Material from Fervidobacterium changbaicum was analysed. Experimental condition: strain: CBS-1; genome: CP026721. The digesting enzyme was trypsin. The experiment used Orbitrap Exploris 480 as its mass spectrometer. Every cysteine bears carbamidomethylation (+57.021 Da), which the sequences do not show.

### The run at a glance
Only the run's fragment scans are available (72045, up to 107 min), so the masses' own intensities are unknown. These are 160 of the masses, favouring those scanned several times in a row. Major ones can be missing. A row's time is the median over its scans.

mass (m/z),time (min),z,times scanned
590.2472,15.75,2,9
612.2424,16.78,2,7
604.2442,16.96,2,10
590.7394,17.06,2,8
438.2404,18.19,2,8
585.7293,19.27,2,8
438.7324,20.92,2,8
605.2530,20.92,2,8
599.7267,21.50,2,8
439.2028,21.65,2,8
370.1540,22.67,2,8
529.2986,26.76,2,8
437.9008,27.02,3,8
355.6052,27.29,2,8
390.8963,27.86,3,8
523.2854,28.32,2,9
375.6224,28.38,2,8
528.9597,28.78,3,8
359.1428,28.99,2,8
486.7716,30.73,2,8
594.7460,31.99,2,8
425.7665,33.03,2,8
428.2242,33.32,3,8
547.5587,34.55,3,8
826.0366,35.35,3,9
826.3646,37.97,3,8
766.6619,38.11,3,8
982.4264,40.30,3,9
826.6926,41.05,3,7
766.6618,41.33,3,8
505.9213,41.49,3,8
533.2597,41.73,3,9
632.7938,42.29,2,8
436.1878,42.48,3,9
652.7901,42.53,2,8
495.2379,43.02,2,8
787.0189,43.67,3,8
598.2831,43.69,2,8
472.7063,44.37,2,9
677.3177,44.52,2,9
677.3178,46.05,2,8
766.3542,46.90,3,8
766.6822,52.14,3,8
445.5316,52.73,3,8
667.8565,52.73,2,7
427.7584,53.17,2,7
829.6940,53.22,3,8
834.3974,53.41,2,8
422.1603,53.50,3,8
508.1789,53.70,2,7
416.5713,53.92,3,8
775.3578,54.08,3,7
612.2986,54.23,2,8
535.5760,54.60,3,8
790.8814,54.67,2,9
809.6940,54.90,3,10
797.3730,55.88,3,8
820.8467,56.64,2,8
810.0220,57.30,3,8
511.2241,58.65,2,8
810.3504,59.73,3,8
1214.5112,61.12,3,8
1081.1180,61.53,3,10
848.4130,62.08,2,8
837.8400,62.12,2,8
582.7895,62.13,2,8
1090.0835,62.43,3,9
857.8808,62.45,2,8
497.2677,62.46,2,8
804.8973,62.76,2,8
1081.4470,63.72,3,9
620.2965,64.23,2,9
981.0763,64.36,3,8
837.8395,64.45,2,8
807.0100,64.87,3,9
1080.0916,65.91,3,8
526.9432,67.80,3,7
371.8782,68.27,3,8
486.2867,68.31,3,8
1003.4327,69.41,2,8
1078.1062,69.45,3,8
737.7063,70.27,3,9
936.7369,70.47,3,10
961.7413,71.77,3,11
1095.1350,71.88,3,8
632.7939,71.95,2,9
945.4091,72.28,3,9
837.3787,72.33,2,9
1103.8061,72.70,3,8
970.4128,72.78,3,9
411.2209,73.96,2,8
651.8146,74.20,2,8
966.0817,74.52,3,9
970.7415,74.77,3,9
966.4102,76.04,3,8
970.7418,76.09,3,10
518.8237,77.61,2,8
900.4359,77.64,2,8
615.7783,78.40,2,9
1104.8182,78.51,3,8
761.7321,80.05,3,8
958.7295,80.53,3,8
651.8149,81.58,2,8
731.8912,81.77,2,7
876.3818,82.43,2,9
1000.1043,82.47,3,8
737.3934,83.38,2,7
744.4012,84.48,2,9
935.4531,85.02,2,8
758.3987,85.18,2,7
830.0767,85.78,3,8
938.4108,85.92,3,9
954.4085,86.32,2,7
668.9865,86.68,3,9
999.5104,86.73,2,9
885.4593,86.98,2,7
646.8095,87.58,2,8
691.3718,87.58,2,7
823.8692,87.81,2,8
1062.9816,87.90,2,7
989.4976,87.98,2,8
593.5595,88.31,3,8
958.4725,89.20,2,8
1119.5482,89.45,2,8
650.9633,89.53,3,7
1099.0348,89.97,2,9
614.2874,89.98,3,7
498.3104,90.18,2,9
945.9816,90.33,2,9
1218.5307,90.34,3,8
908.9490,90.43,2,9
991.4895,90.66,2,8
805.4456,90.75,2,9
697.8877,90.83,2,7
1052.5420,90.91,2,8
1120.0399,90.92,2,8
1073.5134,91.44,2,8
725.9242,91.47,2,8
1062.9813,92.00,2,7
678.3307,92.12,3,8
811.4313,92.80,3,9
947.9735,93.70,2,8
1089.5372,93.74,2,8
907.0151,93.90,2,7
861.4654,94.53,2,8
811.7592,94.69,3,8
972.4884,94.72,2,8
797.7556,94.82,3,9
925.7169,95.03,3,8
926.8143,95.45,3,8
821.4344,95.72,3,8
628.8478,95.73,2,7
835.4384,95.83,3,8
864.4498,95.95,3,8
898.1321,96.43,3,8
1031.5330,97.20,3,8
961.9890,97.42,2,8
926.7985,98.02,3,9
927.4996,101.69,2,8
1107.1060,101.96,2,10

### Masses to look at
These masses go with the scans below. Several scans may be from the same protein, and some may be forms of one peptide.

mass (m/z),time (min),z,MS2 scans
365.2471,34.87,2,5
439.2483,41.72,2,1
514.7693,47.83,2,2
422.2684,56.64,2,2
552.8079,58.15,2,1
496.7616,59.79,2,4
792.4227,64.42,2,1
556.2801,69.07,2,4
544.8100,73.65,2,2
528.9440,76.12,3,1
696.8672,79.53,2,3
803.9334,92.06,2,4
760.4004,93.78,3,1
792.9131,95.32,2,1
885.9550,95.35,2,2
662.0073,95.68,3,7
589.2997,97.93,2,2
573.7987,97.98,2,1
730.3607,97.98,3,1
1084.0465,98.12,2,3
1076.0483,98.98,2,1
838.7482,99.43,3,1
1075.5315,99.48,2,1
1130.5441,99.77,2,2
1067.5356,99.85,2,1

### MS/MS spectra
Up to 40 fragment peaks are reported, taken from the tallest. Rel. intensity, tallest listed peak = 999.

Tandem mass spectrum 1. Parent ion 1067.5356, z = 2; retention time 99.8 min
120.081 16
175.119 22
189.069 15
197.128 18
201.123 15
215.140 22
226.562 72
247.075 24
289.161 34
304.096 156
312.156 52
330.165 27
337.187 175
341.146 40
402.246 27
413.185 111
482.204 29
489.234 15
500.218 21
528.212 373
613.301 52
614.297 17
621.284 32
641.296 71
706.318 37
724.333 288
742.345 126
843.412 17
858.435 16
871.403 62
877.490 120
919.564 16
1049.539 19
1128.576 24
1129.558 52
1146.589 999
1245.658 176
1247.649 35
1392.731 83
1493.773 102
Likeliest peptide: [Gln->pyro-Glu]-QLGMDITFVPGDFNTLINR
Reliability: 0.99
Ions assigned: 120.081 (imm F); 175.119 (y1); 189.069 (int. GM); 197.128 (a2); 215.140 (int. IT); 247.075 (int. MD); 289.161 (y2); 304.096 (int. GMD); 312.156 (int. DIT-H2O); 330.165 (int. DIT); 402.246 (y3); 413.185 (b4); 500.218 (a5); 528.212 (b5); 613.301 (a6); 641.296 (b6); 724.333 (b7-H2O); 742.345 (b7); 871.403 (b8-H2O); 877.490 (y7); 1049.539 (y9); 1128.576 (y10-H2O); 1129.558 (y10-NH3); 1146.589 (y10); 1245.658 (y11); 1392.731 (y12); 1493.773 (y13)

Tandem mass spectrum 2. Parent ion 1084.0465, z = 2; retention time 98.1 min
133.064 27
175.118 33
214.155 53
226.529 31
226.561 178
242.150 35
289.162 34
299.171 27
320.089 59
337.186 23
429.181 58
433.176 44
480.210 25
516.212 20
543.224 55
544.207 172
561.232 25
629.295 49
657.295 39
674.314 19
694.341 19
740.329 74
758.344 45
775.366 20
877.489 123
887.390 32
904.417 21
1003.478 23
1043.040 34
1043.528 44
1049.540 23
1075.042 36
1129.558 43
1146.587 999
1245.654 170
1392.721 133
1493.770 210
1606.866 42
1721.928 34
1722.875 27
Relative to scan 1, the neutral mass is about 33.02 Da heavier. The peaks in common include that scan's y1, y2, y7, y9, y10, y11, y12 and y13. Moved by the same mass: scan 1's b5 to 561.232, b6 to 674.314, b7 to 775.366.
Likeliest peptide: QLGM[Oxidation]DITFVPGDFNTLINR
Reliability: 0.99
Ions assigned: 175.118 (y1); 214.155 (a2); 242.150 (b2); 289.162 (y2); 299.171 (b3); 320.089 (int. GM[Oxidation]D); 429.181 (b4-NH3); 433.176 (int. LGM[Oxidation]D); 543.224 (b5-H2O); 544.207 (b5-NH3); 561.232 (b5); 657.295 (b6-NH3); 674.314 (b6); 758.344 (b7-NH3); 775.366 (b7); 877.489 (y7); 904.417 (b8-H2O); 1003.478 (b9-H2O); 1049.540 (y9); 1075.042 (p-H2O++); 1129.558 (y10-NH3); 1146.587 (y10); 1245.654 (y11); 1392.721 (y12); 1493.770 (y13); 1606.866 (y14)

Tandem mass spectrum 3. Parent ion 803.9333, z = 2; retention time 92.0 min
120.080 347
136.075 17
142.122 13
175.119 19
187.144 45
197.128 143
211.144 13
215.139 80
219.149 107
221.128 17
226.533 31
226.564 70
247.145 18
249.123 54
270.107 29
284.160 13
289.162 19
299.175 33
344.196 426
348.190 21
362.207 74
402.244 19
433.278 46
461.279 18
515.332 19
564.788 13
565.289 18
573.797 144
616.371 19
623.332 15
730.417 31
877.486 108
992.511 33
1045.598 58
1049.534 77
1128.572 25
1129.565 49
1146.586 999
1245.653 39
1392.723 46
Against scan 1, this peptide measures about 527.20 Da lighter. The peaks in common include scan 1's y1, y2, y3, y7, y9, y10, y11 and y12. Moved by the same mass: that scan's b7 to 215.139 (b2 here).
Likeliest peptide: ITFVPGDFNTLINR
Reliability: 0.99
Ions assigned: 120.080 (imm F); 175.119 (y1); 187.144 (a2); 197.128 (b2-H2O); 215.139 (b2); 219.149 (int. FV-CO); 221.128 (int. TF-CO); 247.145 (int. FV); 249.123 (int. TF); 270.107 (int. PGD); 289.162 (y2); 344.196 (b3-H2O); 348.190 (int. TFV); 362.207 (b3); 402.244 (y3); 433.278 (a4); 461.279 (b4); 515.332 (y4); 564.788 (y10-H2O++); 565.289 (y10-NH3++); 573.797 (y10++); 616.371 (y5); 623.332 (y11++); 730.417 (y6); 877.486 (y7); 992.511 (y8); 1049.534 (y9); 1128.572 (y10-H2O); 1129.565 (y10-NH3); 1146.586 (y10); 1245.653 (y11); 1392.723 (y12)

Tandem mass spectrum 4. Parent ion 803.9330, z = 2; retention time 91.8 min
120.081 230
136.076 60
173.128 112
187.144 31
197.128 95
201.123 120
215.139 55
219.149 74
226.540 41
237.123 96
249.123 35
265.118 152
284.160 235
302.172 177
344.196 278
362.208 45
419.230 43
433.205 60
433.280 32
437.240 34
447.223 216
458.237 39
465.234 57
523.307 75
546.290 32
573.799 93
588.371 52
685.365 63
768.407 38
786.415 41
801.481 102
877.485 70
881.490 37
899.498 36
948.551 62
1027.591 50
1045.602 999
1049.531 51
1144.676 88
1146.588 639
The same precursor as scan 3 and at about the same time. The peaks in common include scan 3's b2, b3, y7, y9, y10 and y10++.
Likeliest peptide: ITFVPGDFNTLINR
Reliability: 0.90
Ions assigned: 120.081 (imm F); 187.144 (a2); 197.128 (b2-H2O); 215.139 (b2); 344.196 (b3-H2O); 362.208 (b3); 573.799 (y10++); 877.485 (y7); 1049.531 (y9); 1146.588 (y10)

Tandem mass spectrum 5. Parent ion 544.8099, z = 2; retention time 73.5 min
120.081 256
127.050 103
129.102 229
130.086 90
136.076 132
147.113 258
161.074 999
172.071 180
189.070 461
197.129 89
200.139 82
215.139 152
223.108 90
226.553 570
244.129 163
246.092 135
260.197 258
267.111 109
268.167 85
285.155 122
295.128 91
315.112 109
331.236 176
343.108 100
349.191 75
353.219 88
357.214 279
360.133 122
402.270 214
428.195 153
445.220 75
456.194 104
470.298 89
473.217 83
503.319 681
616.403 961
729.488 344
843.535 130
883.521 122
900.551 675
Likeliest peptide: GMGNIITAALK
Reliability: 0.99
Ions assigned: 129.102 (y1-H2O); 130.086 (y1-NH3); 147.113 (y1); 161.074 (a2); 172.071 (int. GN); 189.070 (b2); 197.129 (int. IT-H2O); 215.139 (int. IT); 244.129 (int. TAA); 246.092 (b3); 260.197 (y2); 285.155 (int. GNI); 331.236 (y3); 343.108 (b4-NH3); 357.214 (int. ITAA); 360.133 (b4); 402.270 (y4); 445.220 (a5); 456.194 (b5-NH3); 473.217 (b5); 503.319 (y5); 616.403 (y6); 729.488 (y7); 843.535 (y8); 883.521 (y9-NH3); 900.551 (y9)

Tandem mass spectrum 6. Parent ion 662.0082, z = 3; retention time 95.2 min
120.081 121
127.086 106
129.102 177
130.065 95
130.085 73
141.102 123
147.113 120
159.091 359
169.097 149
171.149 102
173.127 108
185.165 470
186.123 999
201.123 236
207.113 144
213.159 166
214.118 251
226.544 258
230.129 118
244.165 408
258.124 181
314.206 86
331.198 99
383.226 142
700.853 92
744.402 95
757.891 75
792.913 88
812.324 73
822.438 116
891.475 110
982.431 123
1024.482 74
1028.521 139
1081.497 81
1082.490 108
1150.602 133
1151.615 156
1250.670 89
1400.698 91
Likeliest peptide: NVWAIDGSLHFWNLSPK
Reliability: 0.99
Ions assigned: 120.081 (imm F); 129.102 (y1-H2O); 130.085 (y1-NH3); 147.113 (y1); 159.091 (imm W); 173.127 (int. SL-CO); 186.123 (a2); 201.123 (int. SL); 214.118 (b2); 230.129 (int. WA-CO); 244.165 (y2); 258.124 (int. WA); 331.198 (y3); 700.853 (y12++); 744.402 (y6); 792.913 (y14++); 891.475 (y7); 1028.521 (y8); 1400.698 (y12)

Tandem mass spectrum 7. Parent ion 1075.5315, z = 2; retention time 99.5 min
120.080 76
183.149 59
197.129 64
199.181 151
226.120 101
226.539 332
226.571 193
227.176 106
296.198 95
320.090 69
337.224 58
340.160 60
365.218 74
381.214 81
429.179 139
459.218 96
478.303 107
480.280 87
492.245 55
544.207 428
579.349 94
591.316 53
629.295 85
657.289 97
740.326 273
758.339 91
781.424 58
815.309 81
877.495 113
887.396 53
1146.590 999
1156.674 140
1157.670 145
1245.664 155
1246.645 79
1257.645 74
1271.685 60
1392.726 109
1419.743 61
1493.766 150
Compared with scan 1, this peptide measures about 15.99 Da heavier. Recurring here: that scan's y7, y10, y11, y12 and y13. Shifted by that mass: scan 1's b4 to 429.179, b5 to 544.207, b6 to 657.289, b7 to 758.339.
Likeliest peptide: [Gln->pyro-Glu]-QLGM[Oxidation]DITFVPGDFNTLINR
Reliability: 0.90
Ions assigned: 120.080 (imm F); 197.129 (a2); 199.181 (int. LI-CO); 227.176 (int. LI); 320.090 (int. GM[Oxidation]D); 429.179 (b4); 544.207 (b5); 629.295 (a6); 657.289 (b6); 740.326 (b7-H2O); 758.339 (b7); 877.495 (y7); 887.396 (b8-H2O); 1146.590 (y10); 1245.664 (y11); 1392.726 (y12); 1493.766 (y13)

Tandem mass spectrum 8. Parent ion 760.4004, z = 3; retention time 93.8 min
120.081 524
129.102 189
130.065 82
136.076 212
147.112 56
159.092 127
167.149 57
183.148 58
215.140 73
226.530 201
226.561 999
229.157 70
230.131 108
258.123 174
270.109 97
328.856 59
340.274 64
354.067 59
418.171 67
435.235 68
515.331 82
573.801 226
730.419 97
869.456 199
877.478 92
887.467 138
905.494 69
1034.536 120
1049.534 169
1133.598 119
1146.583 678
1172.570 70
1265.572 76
Compared with scan 3, this peptide measures about 672.33 Da heavier. Shared peaks include scan 3's y4, y6, y7, y9, y10 and y10++. Moved by the same mass: that scan's b2 to 887.467 (b8 here), b3 to 1034.536 (b9 here), b4 to 1133.598 (b10 here).
Likeliest peptide: KQLGMDITFVPGDFNTLINR
Reliability: 0.90
Ions assigned: 120.081 (b2-H2O++); 215.140 (int. IT); 270.109 (int. PGD); 435.235 (b8-H2O++); 515.331 (y4); 573.801 (y10++); 730.419 (y6); 869.456 (b8-H2O); 877.478 (y7); 887.467 (b8); 1034.536 (b9); 1049.534 (y9); 1133.598 (b10); 1146.583 (y10)

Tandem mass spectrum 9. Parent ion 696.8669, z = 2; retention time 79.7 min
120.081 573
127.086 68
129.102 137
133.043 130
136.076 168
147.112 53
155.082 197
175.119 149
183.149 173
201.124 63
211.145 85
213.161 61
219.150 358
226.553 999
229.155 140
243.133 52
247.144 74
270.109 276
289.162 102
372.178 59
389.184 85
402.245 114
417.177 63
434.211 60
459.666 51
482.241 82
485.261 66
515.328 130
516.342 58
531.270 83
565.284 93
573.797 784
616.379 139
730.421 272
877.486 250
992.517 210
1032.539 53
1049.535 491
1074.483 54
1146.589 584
Relative to scan 4, the neutral mass is about 214.13 Da lighter. The peaks in common include scan 4's y7, y9, y10 and y10++.
Likeliest peptide: FVPGDFNTLINR
Reliability: 0.99
Ions assigned: 120.081 (imm F); 127.086 (int. PG-CO); 155.082 (int. PG); 175.119 (y1); 219.150 (a2); 247.144 (b2); 270.109 (int. PGD); 289.162 (y2); 402.245 (y3); 417.177 (int. PGDF); 515.328 (y4); 565.284 (y10-NH3++); 573.797 (y10++); 616.379 (y5); 730.421 (y6); 877.486 (y7); 992.517 (y8); 1049.535 (y9); 1146.589 (y10)

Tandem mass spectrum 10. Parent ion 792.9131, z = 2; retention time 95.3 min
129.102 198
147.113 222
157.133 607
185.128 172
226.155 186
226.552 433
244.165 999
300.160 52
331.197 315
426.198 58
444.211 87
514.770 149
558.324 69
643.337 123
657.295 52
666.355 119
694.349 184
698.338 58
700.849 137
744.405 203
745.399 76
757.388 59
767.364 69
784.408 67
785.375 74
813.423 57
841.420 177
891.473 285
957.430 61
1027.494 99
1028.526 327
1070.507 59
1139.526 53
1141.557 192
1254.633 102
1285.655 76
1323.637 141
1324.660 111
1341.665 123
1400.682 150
Against scan 6, this peptide measures about 399.19 Da lighter. The peaks in common include scan 6's y1, y2, y3, y6, y7, y8, y12 and y12++.
Likeliest peptide: AIDGSLHFWNLSPK
Reliability: 0.99
Ions assigned: 129.102 (y1-H2O); 147.113 (y1); 157.133 (a2); 185.128 (b2); 226.155 (y2-H2O); 244.165 (y2); 300.160 (b3); 331.197 (y3); 426.198 (b5-H2O); 444.211 (b5); 514.770 (y8++); 558.324 (y5); 643.337 (y11++); 666.355 (a7); 694.349 (b7); 700.849 (y12++); 744.405 (y6); 757.388 (y13++); 784.408 (p-NH3++); 813.423 (a8); 841.420 (b8); 891.473 (y7); 1027.494 (b9); 1028.526 (y8); 1141.557 (b10); 1254.633 (b11); 1285.655 (y11); 1323.637 (b12-H2O); 1341.665 (b12); 1400.682 (y12)

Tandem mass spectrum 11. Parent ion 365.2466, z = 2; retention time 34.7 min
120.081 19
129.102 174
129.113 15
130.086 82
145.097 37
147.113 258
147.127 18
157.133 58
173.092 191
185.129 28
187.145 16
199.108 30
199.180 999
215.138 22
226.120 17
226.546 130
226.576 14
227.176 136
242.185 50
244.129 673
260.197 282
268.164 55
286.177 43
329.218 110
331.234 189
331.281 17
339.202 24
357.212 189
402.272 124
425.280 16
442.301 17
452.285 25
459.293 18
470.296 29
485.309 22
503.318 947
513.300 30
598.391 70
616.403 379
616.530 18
Relative to scan 5, the neutral mass is about 359.13 Da lighter. Shared peaks include that scan's y1, y2, y3, y4, y5 and y6.
Likeliest peptide: IITAALK
Reliability: 0.99
Ions assigned: 129.102 (y1-H2O); 130.086 (y1-NH3); 145.097 (int. TA-CO); 147.113 (y1); 157.133 (int. AL-CO); 173.092 (int. TA); 185.129 (int. AL); 187.145 (int. IT-CO); 199.180 (a2); 215.138 (int. IT); 226.120 (int. TAA-H2O); 227.176 (b2); 242.185 (y2-H2O); 244.129 (int. TAA); 260.197 (y2); 268.164 (int. ITA-H2O); 286.177 (int. ITA); 331.234 (y3); 357.212 (int. ITAA); 402.272 (y4); 442.301 (a5); 452.285 (b5-H2O); 470.296 (b5); 485.309 (y5-H2O); 503.318 (y5); 598.391 (y6-H2O); 616.403 (y6)

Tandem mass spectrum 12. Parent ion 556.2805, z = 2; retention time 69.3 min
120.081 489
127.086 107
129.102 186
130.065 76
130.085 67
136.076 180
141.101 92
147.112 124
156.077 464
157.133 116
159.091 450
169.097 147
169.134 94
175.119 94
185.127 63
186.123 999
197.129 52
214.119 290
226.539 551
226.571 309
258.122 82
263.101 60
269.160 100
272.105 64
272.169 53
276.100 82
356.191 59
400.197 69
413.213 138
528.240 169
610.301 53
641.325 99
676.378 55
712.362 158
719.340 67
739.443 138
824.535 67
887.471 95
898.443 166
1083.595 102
Likeliest peptide: NVWAIDGSLH
Reliability: 0.99
Ions assigned: 156.077 (y1); 157.133 (int. AI-CO); 159.091 (imm W); 185.127 (int. AI); 186.123 (a2); 214.119 (b2); 258.122 (int. WA); 269.160 (y2); 356.191 (y3); 400.197 (b3); 413.213 (y4); 528.240 (y5); 641.325 (y6); 712.362 (y7); 898.443 (y8)

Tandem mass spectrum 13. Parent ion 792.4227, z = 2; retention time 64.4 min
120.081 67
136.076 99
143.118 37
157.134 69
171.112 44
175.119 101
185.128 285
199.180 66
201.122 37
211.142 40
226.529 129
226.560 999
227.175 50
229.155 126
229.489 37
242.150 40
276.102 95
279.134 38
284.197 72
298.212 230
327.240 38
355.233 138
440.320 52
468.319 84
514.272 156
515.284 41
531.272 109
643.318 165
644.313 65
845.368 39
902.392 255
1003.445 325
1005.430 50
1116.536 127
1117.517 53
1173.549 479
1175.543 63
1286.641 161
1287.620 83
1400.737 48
Likeliest peptide: AIIIGLTGSDEPQGGR
Reliability: 0.99
Ions assigned: 143.118 (int. IG-CO); 157.134 (a2); 171.112 (int. IG); 175.119 (y1); 185.128 (b2); 199.180 (int. II-CO); 227.175 (int. II); 284.197 (int. IIG); 298.212 (b3); 440.320 (a5); 468.319 (b5); 514.272 (y5); 643.318 (y6); 845.368 (y8); 902.392 (y9); 1003.445 (y10); 1116.536 (y11); 1173.549 (y12); 1286.641 (y13)

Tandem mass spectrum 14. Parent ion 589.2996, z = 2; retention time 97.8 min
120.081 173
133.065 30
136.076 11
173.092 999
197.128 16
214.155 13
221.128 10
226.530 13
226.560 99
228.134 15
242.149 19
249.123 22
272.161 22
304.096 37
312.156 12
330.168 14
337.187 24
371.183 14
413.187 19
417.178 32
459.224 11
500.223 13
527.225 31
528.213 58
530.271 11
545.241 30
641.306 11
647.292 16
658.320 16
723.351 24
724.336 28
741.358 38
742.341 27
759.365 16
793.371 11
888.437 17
Likeliest peptide: QLGMDITFVPG
Reliability: 0.99
Ions assigned: 120.081 (imm F); 173.092 (y2); 197.128 (int. VP); 214.155 (a2); 221.128 (int. TF-CO); 242.149 (b2); 249.123 (int. TF); 272.161 (y3); 304.096 (int. GMD); 312.156 (int. DIT-H2O); 330.168 (int. DIT); 413.187 (b4-NH3); 417.178 (int. LGMD); 527.225 (b5-H2O); 528.213 (b5-NH3); 545.241 (b5); 641.306 (b6-NH3); 658.320 (b6); 741.358 (b7-H2O); 742.341 (b7-NH3); 759.365 (b7); 888.437 (b8-H2O)

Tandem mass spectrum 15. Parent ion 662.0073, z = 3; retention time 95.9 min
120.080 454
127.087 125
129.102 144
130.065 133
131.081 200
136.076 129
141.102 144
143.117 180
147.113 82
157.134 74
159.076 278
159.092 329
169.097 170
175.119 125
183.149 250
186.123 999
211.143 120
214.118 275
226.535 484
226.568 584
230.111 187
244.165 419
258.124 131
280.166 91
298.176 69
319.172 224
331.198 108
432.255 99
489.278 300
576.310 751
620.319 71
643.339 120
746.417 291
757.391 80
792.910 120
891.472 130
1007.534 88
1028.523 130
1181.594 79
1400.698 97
The same precursor as scan 6. Recurring here: scan 6's b2, y1, y2, y3, y7, y8, y12 and y14++.
Likeliest peptide: NVWAIDGSLHFWNLSPK
Reliability: 0.99
Ions assigned: 120.080 (imm F); 129.102 (y1-H2O); 147.113 (y1); 159.092 (imm W); 186.123 (a2); 214.118 (b2); 244.165 (y2); 280.166 (int. LSP-H2O); 298.176 (int. LSP); 331.198 (y3); 643.339 (y11++); 757.391 (y13++); 792.910 (y14++); 891.472 (y7); 1028.523 (y8); 1400.698 (y12)

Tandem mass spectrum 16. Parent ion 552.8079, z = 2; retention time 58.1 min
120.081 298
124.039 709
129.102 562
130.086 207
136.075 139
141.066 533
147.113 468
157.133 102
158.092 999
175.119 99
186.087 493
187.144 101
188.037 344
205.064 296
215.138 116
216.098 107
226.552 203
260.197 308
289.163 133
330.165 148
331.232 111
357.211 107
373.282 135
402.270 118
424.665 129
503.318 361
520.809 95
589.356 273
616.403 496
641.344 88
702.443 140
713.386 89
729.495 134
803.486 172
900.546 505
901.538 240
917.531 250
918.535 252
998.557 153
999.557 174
Against scan 5, this peptide measures about 16.00 Da heavier. Shared peaks include scan 5's y1, y2, y3, y4, y5, y6, y7 and y9. Moved by the same mass: scan 5's b2 to 205.064.
Likeliest peptide: GM[Oxidation]GNIITAALK
Reliability: 0.99
Ions assigned: 129.102 (y1-H2O); 130.086 (y1-NH3); 141.066 (b2-CH4SO); 147.113 (y1); 205.064 (b2); 260.197 (y2); 331.232 (y3); 357.211 (int. ITAA); 402.270 (y4); 503.318 (y5); 520.809 (p-CH4SO++); 616.403 (y6); 729.495 (y7); 900.546 (y9)

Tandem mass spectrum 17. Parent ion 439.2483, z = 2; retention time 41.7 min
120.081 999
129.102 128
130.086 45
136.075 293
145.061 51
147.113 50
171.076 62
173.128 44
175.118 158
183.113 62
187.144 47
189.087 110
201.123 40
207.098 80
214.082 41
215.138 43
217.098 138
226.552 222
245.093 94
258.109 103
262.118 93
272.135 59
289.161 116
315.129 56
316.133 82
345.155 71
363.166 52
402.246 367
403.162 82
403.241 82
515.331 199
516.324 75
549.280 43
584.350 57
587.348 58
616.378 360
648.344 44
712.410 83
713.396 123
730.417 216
Relative to scan 9, this peptide measures about 515.24 Da lighter. Recurring here: that scan's y1, y2, y3, y4, y5 and y6.
Likeliest peptide: FNTLINR
Reliability: 0.99
Ions assigned: 120.081 (imm F); 175.118 (y1); 187.144 (int. TL-CO); 215.138 (int. TL); 245.093 (b2-NH3); 262.118 (b2); 272.135 (y2-NH3); 289.161 (y2); 345.155 (b3-H2O); 363.166 (b3); 402.246 (y3); 515.331 (y4); 616.378 (y5); 712.410 (y6-H2O); 713.396 (y6-NH3); 730.417 (y6)

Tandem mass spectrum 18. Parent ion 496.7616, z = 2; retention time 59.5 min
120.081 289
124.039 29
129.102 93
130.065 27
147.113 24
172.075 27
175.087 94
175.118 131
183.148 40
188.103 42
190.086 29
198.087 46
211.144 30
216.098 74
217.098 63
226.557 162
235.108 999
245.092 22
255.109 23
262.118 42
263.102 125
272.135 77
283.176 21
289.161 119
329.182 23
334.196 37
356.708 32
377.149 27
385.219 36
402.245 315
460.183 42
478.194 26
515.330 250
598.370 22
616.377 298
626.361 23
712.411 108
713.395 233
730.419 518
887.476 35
Against scan 17, this peptide measures about 115.03 Da heavier. The peaks in common include that scan's y1, y2, y3, y4, y5 and y6. Shifted by that mass: that scan's b2 to 377.149 (b3 here), b3 to 478.194 (b4 here).
Likeliest peptide: DFNTLINR
Reliability: 0.99
Ions assigned: 120.081 (imm F); 175.118 (y1); 188.103 (int. NT-CO); 198.087 (int. NT-H2O); 216.098 (int. NT); 235.108 (a2); 245.092 (b2-H2O); 262.118 (int. FN); 263.102 (b2); 272.135 (y2-NH3); 289.161 (y2); 329.182 (int. NTL); 356.708 (y6-H2O++); 377.149 (b3); 385.219 (y3-NH3); 402.245 (y3); 460.183 (b4-H2O); 478.194 (b4); 515.330 (y4); 598.370 (y5-H2O); 616.377 (y5); 712.411 (y6-H2O); 713.395 (y6-NH3); 730.419 (y6)

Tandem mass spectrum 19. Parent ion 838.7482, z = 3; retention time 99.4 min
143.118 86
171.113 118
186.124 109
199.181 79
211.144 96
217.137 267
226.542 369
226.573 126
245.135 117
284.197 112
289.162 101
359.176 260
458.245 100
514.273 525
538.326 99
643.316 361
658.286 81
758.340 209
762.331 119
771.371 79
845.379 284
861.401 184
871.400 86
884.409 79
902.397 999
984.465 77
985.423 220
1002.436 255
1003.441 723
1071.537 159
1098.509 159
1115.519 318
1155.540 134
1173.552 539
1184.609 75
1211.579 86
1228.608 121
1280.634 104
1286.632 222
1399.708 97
Relative to scan 13, this peptide measures about 930.39 Da heavier. The peaks in common include that scan's y5, y6, y8, y9, y10, y12 and y13. Shifted by that mass: that scan's b2 to 1115.519 (b10 here), b3 to 1228.608 (b11 here).
Likeliest peptide: MLNVGDWDAIIIGLTGSDEPQGGR
Reliability: 0.99
Ions assigned: 143.118 (int. IG-CO); 171.113 (int. IG); 217.137 (a2); 245.135 (b2); 284.197 (int. IIG); 289.162 (y3); 359.176 (b3); 458.245 (b4); 514.273 (y5); 643.316 (y6); 758.340 (y7); 845.379 (y8); 902.397 (y9); 1002.436 (b9); 1003.441 (y10); 1115.519 (b10); 1155.540 (y12-H2O); 1173.552 (y12); 1211.579 (b11-NH3); 1228.608 (b11); 1286.632 (y13); 1399.708 (y14)

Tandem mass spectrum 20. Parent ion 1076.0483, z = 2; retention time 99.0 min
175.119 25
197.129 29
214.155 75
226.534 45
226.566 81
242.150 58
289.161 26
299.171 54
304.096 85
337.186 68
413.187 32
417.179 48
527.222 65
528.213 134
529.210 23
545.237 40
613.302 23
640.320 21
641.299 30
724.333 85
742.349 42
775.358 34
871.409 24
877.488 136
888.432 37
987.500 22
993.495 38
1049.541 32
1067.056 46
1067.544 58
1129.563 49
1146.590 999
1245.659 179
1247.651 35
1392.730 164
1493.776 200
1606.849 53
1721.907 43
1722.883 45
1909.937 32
Relative to scan 2, the neutral mass is about 16.00 Da lighter. The peaks in common include that scan's y2, y7, y9, y10, y11, y12, y13 and y14. Shifted by that mass: that scan's b5 to 545.237.
Likeliest peptide: QLGMDITFVPGDFNTLINR
Reliability: 0.99
Ions assigned: 175.119 (y1); 197.129 (int. VP); 214.155 (a2); 242.150 (b2); 289.161 (y2); 299.171 (b3); 304.096 (int. GMD); 413.187 (b4-NH3); 417.179 (int. LGMD); 528.213 (b5-NH3); 545.237 (b5); 641.299 (b6-NH3); 742.349 (b7-NH3); 877.488 (y7); 888.432 (b8-H2O); 987.500 (b9-H2O); 1049.541 (y9); 1067.544 (p-NH3++); 1129.563 (y10-NH3); 1146.590 (y10); 1245.659 (y11); 1392.730 (y12); 1493.776 (y13); 1606.849 (y14); 1909.937 (y17)

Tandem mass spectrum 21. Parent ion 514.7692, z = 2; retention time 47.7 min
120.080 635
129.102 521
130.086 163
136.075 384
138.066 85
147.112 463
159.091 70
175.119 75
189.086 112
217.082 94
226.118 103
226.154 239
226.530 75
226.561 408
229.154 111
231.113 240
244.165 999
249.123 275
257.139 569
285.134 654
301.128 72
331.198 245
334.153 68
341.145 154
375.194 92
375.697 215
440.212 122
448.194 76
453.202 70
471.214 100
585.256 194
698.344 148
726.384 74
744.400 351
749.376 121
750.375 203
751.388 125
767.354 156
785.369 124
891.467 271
Compared with scan 10, this peptide measures about 556.29 Da lighter. The peaks in common include that scan's y1, y2, y3, y6 and y7. Moved by the same mass: that scan's b8 to 285.134 (b2 here), b9 to 471.214 (b3 here), b10 to 585.256 (b4 here), b11 to 698.344 (b5 here), b12 to 785.369 (b6 here).
Likeliest peptide: HFWNLSPK
Reliability: 0.99
Ions assigned: 120.080 (imm F); 129.102 (y1-H2O); 130.086 (y1-NH3); 147.112 (y1); 159.091 (imm W); 226.154 (y2-H2O); 244.165 (y2); 257.139 (a2); 285.134 (b2); 301.128 (int. WN); 331.198 (y3); 334.153 (int. FW); 448.194 (int. FWN); 453.202 (b3-H2O); 471.214 (b3); 585.256 (b4); 698.344 (b5); 726.384 (y6-H2O); 744.400 (y6); 767.354 (b6-H2O); 785.369 (b6); 891.467 (y7)

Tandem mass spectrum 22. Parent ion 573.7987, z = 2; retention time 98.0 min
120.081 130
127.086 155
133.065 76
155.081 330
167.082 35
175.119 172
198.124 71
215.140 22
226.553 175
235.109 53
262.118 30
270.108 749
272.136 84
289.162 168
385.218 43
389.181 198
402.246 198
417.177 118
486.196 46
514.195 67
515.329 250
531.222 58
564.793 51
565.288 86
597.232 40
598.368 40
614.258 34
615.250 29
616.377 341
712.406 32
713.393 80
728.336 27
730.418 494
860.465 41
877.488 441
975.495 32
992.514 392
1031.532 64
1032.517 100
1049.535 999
Against scan 18, this peptide measures about 154.07 Da heavier. Recurring here: scan 18's y1, y2, y3, y4, y5 and y6. Shifted by that mass: that scan's b2 to 417.177 (b4 here), b3 to 531.222 (b5 here).
Likeliest peptide: PGDFNTLINR
Reliability: 0.99
Ions assigned: 120.081 (imm F); 127.086 (a2); 155.081 (b2); 175.119 (y1); 215.140 (int. TL); 262.118 (int. FN); 270.108 (b3); 272.136 (y2-NH3); 289.162 (y2); 385.218 (y3-NH3); 389.181 (a4); 402.246 (y3); 417.177 (b4); 514.195 (b5-NH3); 515.329 (y4); 531.222 (b5); 564.793 (p-H2O++); 565.288 (p-NH3++); 598.368 (y5-H2O); 614.258 (b6-H2O); 616.377 (y5); 712.406 (y6-H2O); 713.393 (y6-NH3); 730.418 (y6); 860.465 (y7-NH3); 877.488 (y7); 975.495 (y8-NH3); 992.514 (y8); 1031.532 (y9-H2O); 1032.517 (y9-NH3); 1049.535 (y9)

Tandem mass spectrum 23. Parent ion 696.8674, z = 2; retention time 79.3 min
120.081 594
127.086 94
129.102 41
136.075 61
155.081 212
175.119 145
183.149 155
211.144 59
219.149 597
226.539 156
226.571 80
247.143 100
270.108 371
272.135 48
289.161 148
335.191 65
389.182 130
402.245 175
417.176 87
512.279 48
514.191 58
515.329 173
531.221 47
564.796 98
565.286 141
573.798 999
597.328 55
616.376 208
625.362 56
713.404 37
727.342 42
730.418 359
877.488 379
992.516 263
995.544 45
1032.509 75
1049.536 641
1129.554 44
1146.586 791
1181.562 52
Same precursor as scan 9 and at about the same time. Shared peaks include scan 9's y4, y5, y6, y7, y8, y9, y10 and y10++.
Likeliest peptide: FVPGDFNTLINR
Reliability: 0.99
Ions assigned: 120.081 (imm F); 127.086 (int. PG-CO); 155.081 (int. PG); 175.119 (y1); 219.149 (a2); 247.143 (b2); 270.108 (int. PGD); 272.135 (y2-NH3); 289.161 (y2); 402.245 (y3); 417.176 (int. PGDF); 515.329 (y4); 531.221 (int. PGDFN); 564.796 (y10-H2O++); 565.286 (y10-NH3++); 573.798 (y10++); 616.376 (y5); 730.418 (y6); 877.488 (y7); 992.516 (y8); 1032.509 (y9-NH3); 1049.536 (y9); 1129.554 (y10-NH3); 1146.586 (y10)

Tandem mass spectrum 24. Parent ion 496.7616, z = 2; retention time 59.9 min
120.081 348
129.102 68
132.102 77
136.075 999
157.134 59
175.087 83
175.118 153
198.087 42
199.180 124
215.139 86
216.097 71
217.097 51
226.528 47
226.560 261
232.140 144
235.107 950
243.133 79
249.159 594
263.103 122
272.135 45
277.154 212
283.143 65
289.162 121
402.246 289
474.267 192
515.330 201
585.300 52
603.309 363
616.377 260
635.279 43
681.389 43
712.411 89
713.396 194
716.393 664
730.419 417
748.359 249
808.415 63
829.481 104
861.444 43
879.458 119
The same precursor as scan 18 and at about the same time. Recurring here: that scan's b2, y1, y2, y3, y4, y5 and y6.
Likeliest peptide: DFNTLINR
Reliability: 0.99
Ions assigned: 120.081 (imm F); 175.118 (y1); 235.107 (a2); 263.103 (b2); 272.135 (y2-NH3); 289.162 (y2); 402.246 (y3); 515.330 (y4); 616.377 (y5); 712.411 (y6-H2O); 713.396 (y6-NH3); 730.419 (y6)

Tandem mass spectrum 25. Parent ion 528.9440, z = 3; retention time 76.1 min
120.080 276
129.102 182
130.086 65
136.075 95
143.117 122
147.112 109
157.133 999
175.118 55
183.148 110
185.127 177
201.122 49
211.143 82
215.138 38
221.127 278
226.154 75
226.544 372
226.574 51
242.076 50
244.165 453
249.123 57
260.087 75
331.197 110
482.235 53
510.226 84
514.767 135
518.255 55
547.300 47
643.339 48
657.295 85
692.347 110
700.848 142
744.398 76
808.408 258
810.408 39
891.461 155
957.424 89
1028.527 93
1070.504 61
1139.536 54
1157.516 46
The same neutral mass as scan 10, at another charge, but 19 min earlier. Shared peaks include scan 10's y2, y3, y6, y7, y8, y8++, y11++ and y12++.
Likeliest peptide: AIDGSLHFWNLSPK
Reliability: 0.99
Ions assigned: 120.080 (imm F); 129.102 (y1-H2O); 130.086 (y1-NH3); 147.112 (y1); 157.133 (a2); 185.127 (b2); 201.122 (int. SL); 226.154 (y2-H2O); 242.076 (int. DGS-H2O); 244.165 (y2); 260.087 (int. DGS); 331.197 (y3); 514.767 (y8++); 643.339 (y11++); 692.347 (y12-NH3++); 700.848 (y12++); 744.398 (y6); 891.461 (y7); 1028.527 (y8)

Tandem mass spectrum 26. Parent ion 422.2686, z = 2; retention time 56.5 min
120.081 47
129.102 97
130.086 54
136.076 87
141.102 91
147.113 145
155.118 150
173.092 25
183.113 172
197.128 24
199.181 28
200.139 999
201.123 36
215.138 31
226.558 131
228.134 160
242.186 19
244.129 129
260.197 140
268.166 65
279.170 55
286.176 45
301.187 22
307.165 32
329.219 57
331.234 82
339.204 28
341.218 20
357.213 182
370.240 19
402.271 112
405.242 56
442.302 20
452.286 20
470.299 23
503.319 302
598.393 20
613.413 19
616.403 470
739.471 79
Relative to scan 11, the neutral mass is about 114.04 Da heavier. Recurring here: scan 11's y1, y2, y3, y4, y5 and y6. Shifted by that mass: scan 11's b2 to 341.218 (b3 here).
Likeliest peptide: NIITAALK
Reliability: 0.99
Ions assigned: 129.102 (y1-H2O); 130.086 (y1-NH3); 147.113 (y1); 173.092 (int. TA); 197.128 (int. IT-H2O); 200.139 (a2); 215.138 (int. IT); 228.134 (b2); 242.186 (y2-H2O); 244.129 (int. TAA); 260.197 (y2); 268.166 (int. ITA-H2O); 286.176 (int. ITA); 331.234 (y3); 341.218 (b3); 357.213 (int. ITAA); 402.271 (y4); 503.319 (y5); 598.393 (y6-H2O); 616.403 (y6)

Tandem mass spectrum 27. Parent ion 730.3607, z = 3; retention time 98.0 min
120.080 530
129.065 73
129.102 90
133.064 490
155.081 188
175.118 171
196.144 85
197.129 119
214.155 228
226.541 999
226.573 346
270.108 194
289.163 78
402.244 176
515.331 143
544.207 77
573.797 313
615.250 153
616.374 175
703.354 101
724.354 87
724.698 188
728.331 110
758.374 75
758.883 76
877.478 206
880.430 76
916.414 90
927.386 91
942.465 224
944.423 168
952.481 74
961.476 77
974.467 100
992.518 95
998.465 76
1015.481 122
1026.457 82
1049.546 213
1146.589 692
Against scan 2, this peptide measures about 21.98 Da heavier. Recurring here: that scan's y1, y2, y7, y9 and y10.
Likeliest peptide: QLGM[Oxidation]DITFVPGDFNTLINR and a sodium ion in place of a proton (+21.982 Da), position not fixed by the fragments
Reliability: 0.90
Ions assigned: 120.080 (imm F); 155.081 (int. PG); 175.118 (y1); 197.129 (int. VP); 214.155 (a2); 270.108 (int. PGD); 289.163 (y2); 402.244 (y3); 515.331 (y4); 573.797 (y10++); 616.374 (y5); 724.354 (p-H2O+++); 724.698 (p-NH3+++); 877.478 (y7); 927.386 (b8-NH3); 942.465 (y17-CH4SO++); 944.423 (b8); 974.467 (y17++); 992.518 (y8); 1026.457 (b9-NH3); 1049.546 (y9); 1146.589 (y10)

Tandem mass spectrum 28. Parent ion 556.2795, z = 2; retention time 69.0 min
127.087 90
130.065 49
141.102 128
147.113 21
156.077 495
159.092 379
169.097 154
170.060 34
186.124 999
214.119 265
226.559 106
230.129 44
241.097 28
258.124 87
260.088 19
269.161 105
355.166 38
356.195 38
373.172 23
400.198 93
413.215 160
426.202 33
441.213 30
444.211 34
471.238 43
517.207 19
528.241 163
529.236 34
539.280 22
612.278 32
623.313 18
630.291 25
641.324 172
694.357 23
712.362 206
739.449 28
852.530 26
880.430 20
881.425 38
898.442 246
The same precursor as scan 12 and at about the same time. The peaks in common include scan 12's y1, y2, y3, y4, y5, y6, y7 and y8.
Likeliest peptide: NVWAIDGSLH
Reliability: 0.99
Ions assigned: 156.077 (y1); 159.092 (imm W); 186.124 (a2); 214.119 (b2); 230.129 (int. WA-CO); 258.124 (int. WA); 260.088 (int. DGS); 269.161 (y2); 356.195 (y3); 373.172 (int. IDGS); 400.198 (b3); 413.215 (y4); 471.238 (b4); 528.241 (y5); 623.313 (y6-H2O); 641.324 (y6); 694.357 (y7-H2O); 712.362 (y7); 880.430 (y8-H2O); 898.442 (y8)

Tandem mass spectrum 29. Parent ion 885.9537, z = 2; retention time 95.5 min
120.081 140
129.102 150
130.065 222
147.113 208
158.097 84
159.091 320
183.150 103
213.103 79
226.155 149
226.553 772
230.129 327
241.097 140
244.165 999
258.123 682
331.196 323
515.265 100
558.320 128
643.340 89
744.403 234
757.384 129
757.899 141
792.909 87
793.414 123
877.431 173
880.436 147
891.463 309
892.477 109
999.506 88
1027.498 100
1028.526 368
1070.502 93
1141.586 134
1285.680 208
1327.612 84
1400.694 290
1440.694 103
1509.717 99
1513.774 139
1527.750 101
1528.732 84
Compared with scan 10, the neutral mass is about 186.08 Da heavier. The peaks in common include that scan's y5, y6, y7, y8, y11, y11++, y12 and y13++. Moved by the same mass: that scan's b7 to 880.436 (b8 here), b8 to 1027.498 (b9 here), b10 to 1327.612 (b11 here), b11 to 1440.694 (b12 here), b12 to 1527.750 (b13 here).
Likeliest peptide: WAIDGSLHFWNLSPK
Reliability: 0.99
Ions assigned: 120.081 (imm F); 129.102 (y1-H2O); 147.113 (y1); 159.091 (imm W); 226.155 (y2-H2O); 230.129 (a2); 244.165 (y2); 258.123 (b2); 331.196 (y3); 558.320 (y5); 643.340 (y11++); 744.403 (y6); 757.384 (y13++); 792.909 (y14++); 793.414 (y14++ 13C); 877.431 (p-NH3++); 880.436 (b8); 891.463 (y7); 999.506 (a9); 1027.498 (b9); 1028.526 (y8); 1285.680 (y11); 1327.612 (b11); 1400.694 (y12); 1440.694 (b12); 1509.717 (b13-H2O); 1513.774 (y13); 1527.750 (b13)

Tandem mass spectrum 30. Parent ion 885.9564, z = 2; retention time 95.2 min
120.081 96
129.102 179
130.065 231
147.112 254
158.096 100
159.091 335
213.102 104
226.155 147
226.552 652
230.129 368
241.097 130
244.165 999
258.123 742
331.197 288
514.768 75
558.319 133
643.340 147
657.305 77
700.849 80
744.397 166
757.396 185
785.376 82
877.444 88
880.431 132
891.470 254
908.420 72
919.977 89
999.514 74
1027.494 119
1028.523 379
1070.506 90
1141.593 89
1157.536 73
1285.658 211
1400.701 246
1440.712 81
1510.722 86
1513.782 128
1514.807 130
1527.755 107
Same precursor as scan 29 and at about the same time. Shared peaks include scan 29's y6, y7, y8, y11, y11++, y12, y13 and y13++.
Likeliest peptide: WAIDGSLHFWNLSPK
Reliability: 0.90
Ions assigned: 120.081 (imm F); 129.102 (y1-H2O); 147.112 (y1); 159.091 (imm W); 226.155 (y2-H2O); 230.129 (a2); 244.165 (y2); 258.123 (b2); 331.197 (y3); 514.768 (y8++); 558.319 (y5); 643.340 (y11++); 700.849 (y12++); 744.397 (y6); 757.396 (y13++); 877.444 (p-NH3++); 880.431 (b8); 891.470 (y7); 1027.494 (b9); 1028.523 (y8); 1141.593 (y9); 1285.658 (y11); 1400.701 (y12); 1440.712 (b12); 1510.722 (b13-NH3); 1513.782 (y13); 1527.755 (b13)

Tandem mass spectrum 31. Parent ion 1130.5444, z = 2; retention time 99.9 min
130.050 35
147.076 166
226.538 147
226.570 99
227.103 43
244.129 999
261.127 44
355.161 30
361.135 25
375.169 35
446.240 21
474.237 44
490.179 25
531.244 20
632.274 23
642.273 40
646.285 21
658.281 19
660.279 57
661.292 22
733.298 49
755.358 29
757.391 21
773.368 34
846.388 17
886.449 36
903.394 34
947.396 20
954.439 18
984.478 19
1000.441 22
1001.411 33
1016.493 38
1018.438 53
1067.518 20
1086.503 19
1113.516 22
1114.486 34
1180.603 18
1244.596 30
Likeliest peptide: M[Oxidation]LNVGDWDAIIIGLTGSDEPQ
Reliability: 0.99
Ions assigned: 130.050 (y1-NH3); 147.076 (y1); 227.103 (y2-NH3); 244.129 (y2); 261.127 (b2); 355.161 (y3-H2O); 361.135 (int. TGSD); 375.169 (b3); 446.240 (a4); 474.237 (b4); 646.285 (b6); 733.298 (y7); 846.388 (y8); 903.394 (y9); 947.396 (b8); 1001.411 (b9-NH3); 1016.493 (y10); 1018.438 (b9); 1067.518 (b10-CH4SO); 1113.516 (b10-H2O); 1114.486 (b10-NH3); 1180.603 (b11-CH4SO); 1244.596 (b11)

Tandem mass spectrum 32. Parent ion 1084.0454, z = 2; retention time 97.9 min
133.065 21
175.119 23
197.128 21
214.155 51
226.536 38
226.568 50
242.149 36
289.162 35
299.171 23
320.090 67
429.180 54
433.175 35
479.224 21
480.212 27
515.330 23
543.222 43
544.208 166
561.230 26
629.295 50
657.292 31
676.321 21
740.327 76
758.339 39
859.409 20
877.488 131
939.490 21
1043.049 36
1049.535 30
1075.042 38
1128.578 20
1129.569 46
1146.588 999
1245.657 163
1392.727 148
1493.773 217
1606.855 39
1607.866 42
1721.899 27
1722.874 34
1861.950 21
Same precursor as scan 2 and at about the same time. Shared peaks include scan 2's y2, y7, y9, y10, y11, y12, y13 and y14.
Likeliest peptide: QLGM[Oxidation]DITFVPGDFNTLINR
Reliability: 0.99
Ions assigned: 175.119 (y1); 197.128 (int. VP); 214.155 (a2); 242.149 (b2); 289.162 (y2); 299.171 (b3); 320.090 (int. GM[Oxidation]D); 429.180 (b4-NH3); 433.175 (int. LGM[Oxidation]D); 515.330 (y4); 543.222 (b5-H2O); 544.208 (b5-NH3); 561.230 (b5); 657.292 (b6-NH3); 758.339 (b7-NH3); 877.488 (y7); 1049.535 (y9); 1075.042 (p-H2O++); 1128.578 (y10-H2O); 1129.569 (y10-NH3); 1146.588 (y10); 1245.657 (y11); 1392.727 (y12); 1493.773 (y13); 1606.855 (y14); 1607.866 (y14 13C); 1861.950 (y17-CH4SO)

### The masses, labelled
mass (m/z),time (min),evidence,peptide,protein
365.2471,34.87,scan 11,IITAALK,Peptide ABC transporter substrate-binding protein (A0ABX5QSF3)
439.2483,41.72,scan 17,FNTLINR,Peptide ABC transporter substrate-binding protein (A0ABX5QSF3)
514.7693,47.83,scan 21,HFWNLSPK,Peptide ABC transporter substrate-binding protein (A0ABX5QSF3)
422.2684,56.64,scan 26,NIITAALK,Peptide ABC transporter substrate-binding protein (A0ABX5QSF3)
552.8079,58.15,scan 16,GM[Oxidation]GNIITAALK,Peptide ABC transporter substrate-binding protein (A0ABX5QSF3)
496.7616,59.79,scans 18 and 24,DFNTLINR,Peptide ABC transporter substrate-binding protein (A0ABX5QSF3)
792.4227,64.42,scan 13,AIIIGLTGSDEPQGGR,Peptide ABC transporter substrate-binding protein (A0ABX5QSF3)
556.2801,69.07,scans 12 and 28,NVWAIDGSLH,Peptide ABC transporter substrate-binding protein (A0ABX5QSF3)
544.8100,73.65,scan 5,GMGNIITAALK,Peptide ABC transporter substrate-binding protein (A0ABX5QSF3)
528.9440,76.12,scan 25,AIDGSLHFWNLSPK,Peptide ABC transporter substrate-binding protein (A0ABX5QSF3)
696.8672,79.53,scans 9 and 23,FVPGDFNTLINR,Peptide ABC transporter substrate-binding protein (A0ABX5QSF3)
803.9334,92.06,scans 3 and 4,ITFVPGDFNTLINR,Peptide ABC transporter substrate-binding protein (A0ABX5QSF3)
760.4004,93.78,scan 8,KQLGMDITFVPGDFNTLINR,Peptide ABC transporter substrate-binding protein (A0ABX5QSF3)
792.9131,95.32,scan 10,AIDGSLHFWNLSPK,Peptide ABC transporter substrate-binding protein (A0ABX5QSF3)
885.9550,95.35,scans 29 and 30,WAIDGSLHFWNLSPK,Peptide ABC transporter substrate-binding protein (A0ABX5QSF3)
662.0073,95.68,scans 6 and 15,NVWAIDGSLHFWNLSPK,Peptide ABC transporter substrate-binding protein (A0ABX5QSF3)
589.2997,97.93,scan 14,QLGMDITFVPG,Peptide ABC transporter substrate-binding protein (A0ABX5QSF3)
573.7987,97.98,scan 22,PGDFNTLINR,Peptide ABC transporter substrate-binding protein (A0ABX5QSF3)
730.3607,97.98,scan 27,QLGM[Oxidation]DITFVPGDFNTLINR + a sodium ion in place of a proton (+21.982 Da) (site open),Peptide ABC transporter substrate-binding protein (A0ABX5QSF3)
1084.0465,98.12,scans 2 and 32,QLGM[Oxidation]DITFVPGDFNTLINR,Peptide ABC transporter substrate-binding protein (A0ABX5QSF3)
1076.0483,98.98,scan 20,QLGMDITFVPGDFNTLINR,Peptide ABC transporter substrate-binding protein (A0ABX5QSF3)
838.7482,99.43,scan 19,MLNVGDWDAIIIGLTGSDEPQGGR,Peptide ABC transporter substrate-binding protein (A0ABX5QSF3)
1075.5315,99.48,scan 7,[Gln->pyro-Glu]-QLGM[Oxidation]DITFVPGDFNTLINR,Peptide ABC transporter substrate-binding protein (A0ABX5QSF3)
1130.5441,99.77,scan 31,M[Oxidation]LNVGDWDAIIIGLTGSDEPQ,Peptide ABC transporter substrate-binding protein (A0ABX5QSF3)
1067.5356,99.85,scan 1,[Gln->pyro-Glu]-QLGMDITFVPGDFNTLINR,Peptide ABC transporter substrate-binding protein (A0ABX5QSF3)

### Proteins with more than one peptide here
- Scans 1, 2, 3, 4, 5, 6, 7, 8, 9, 10, 11, 12, 13, 14, 15, 16, 17, 18, 19, 20, 21, 22, 23, 24, 25, 26, 27, 28, 29, 30, 31 and 32: 19 peptides of Peptide ABC transporter substrate-binding protein (CBS1_06675, A0ABX5QSF3). These scans cover residues 422-492 of its 582 residues.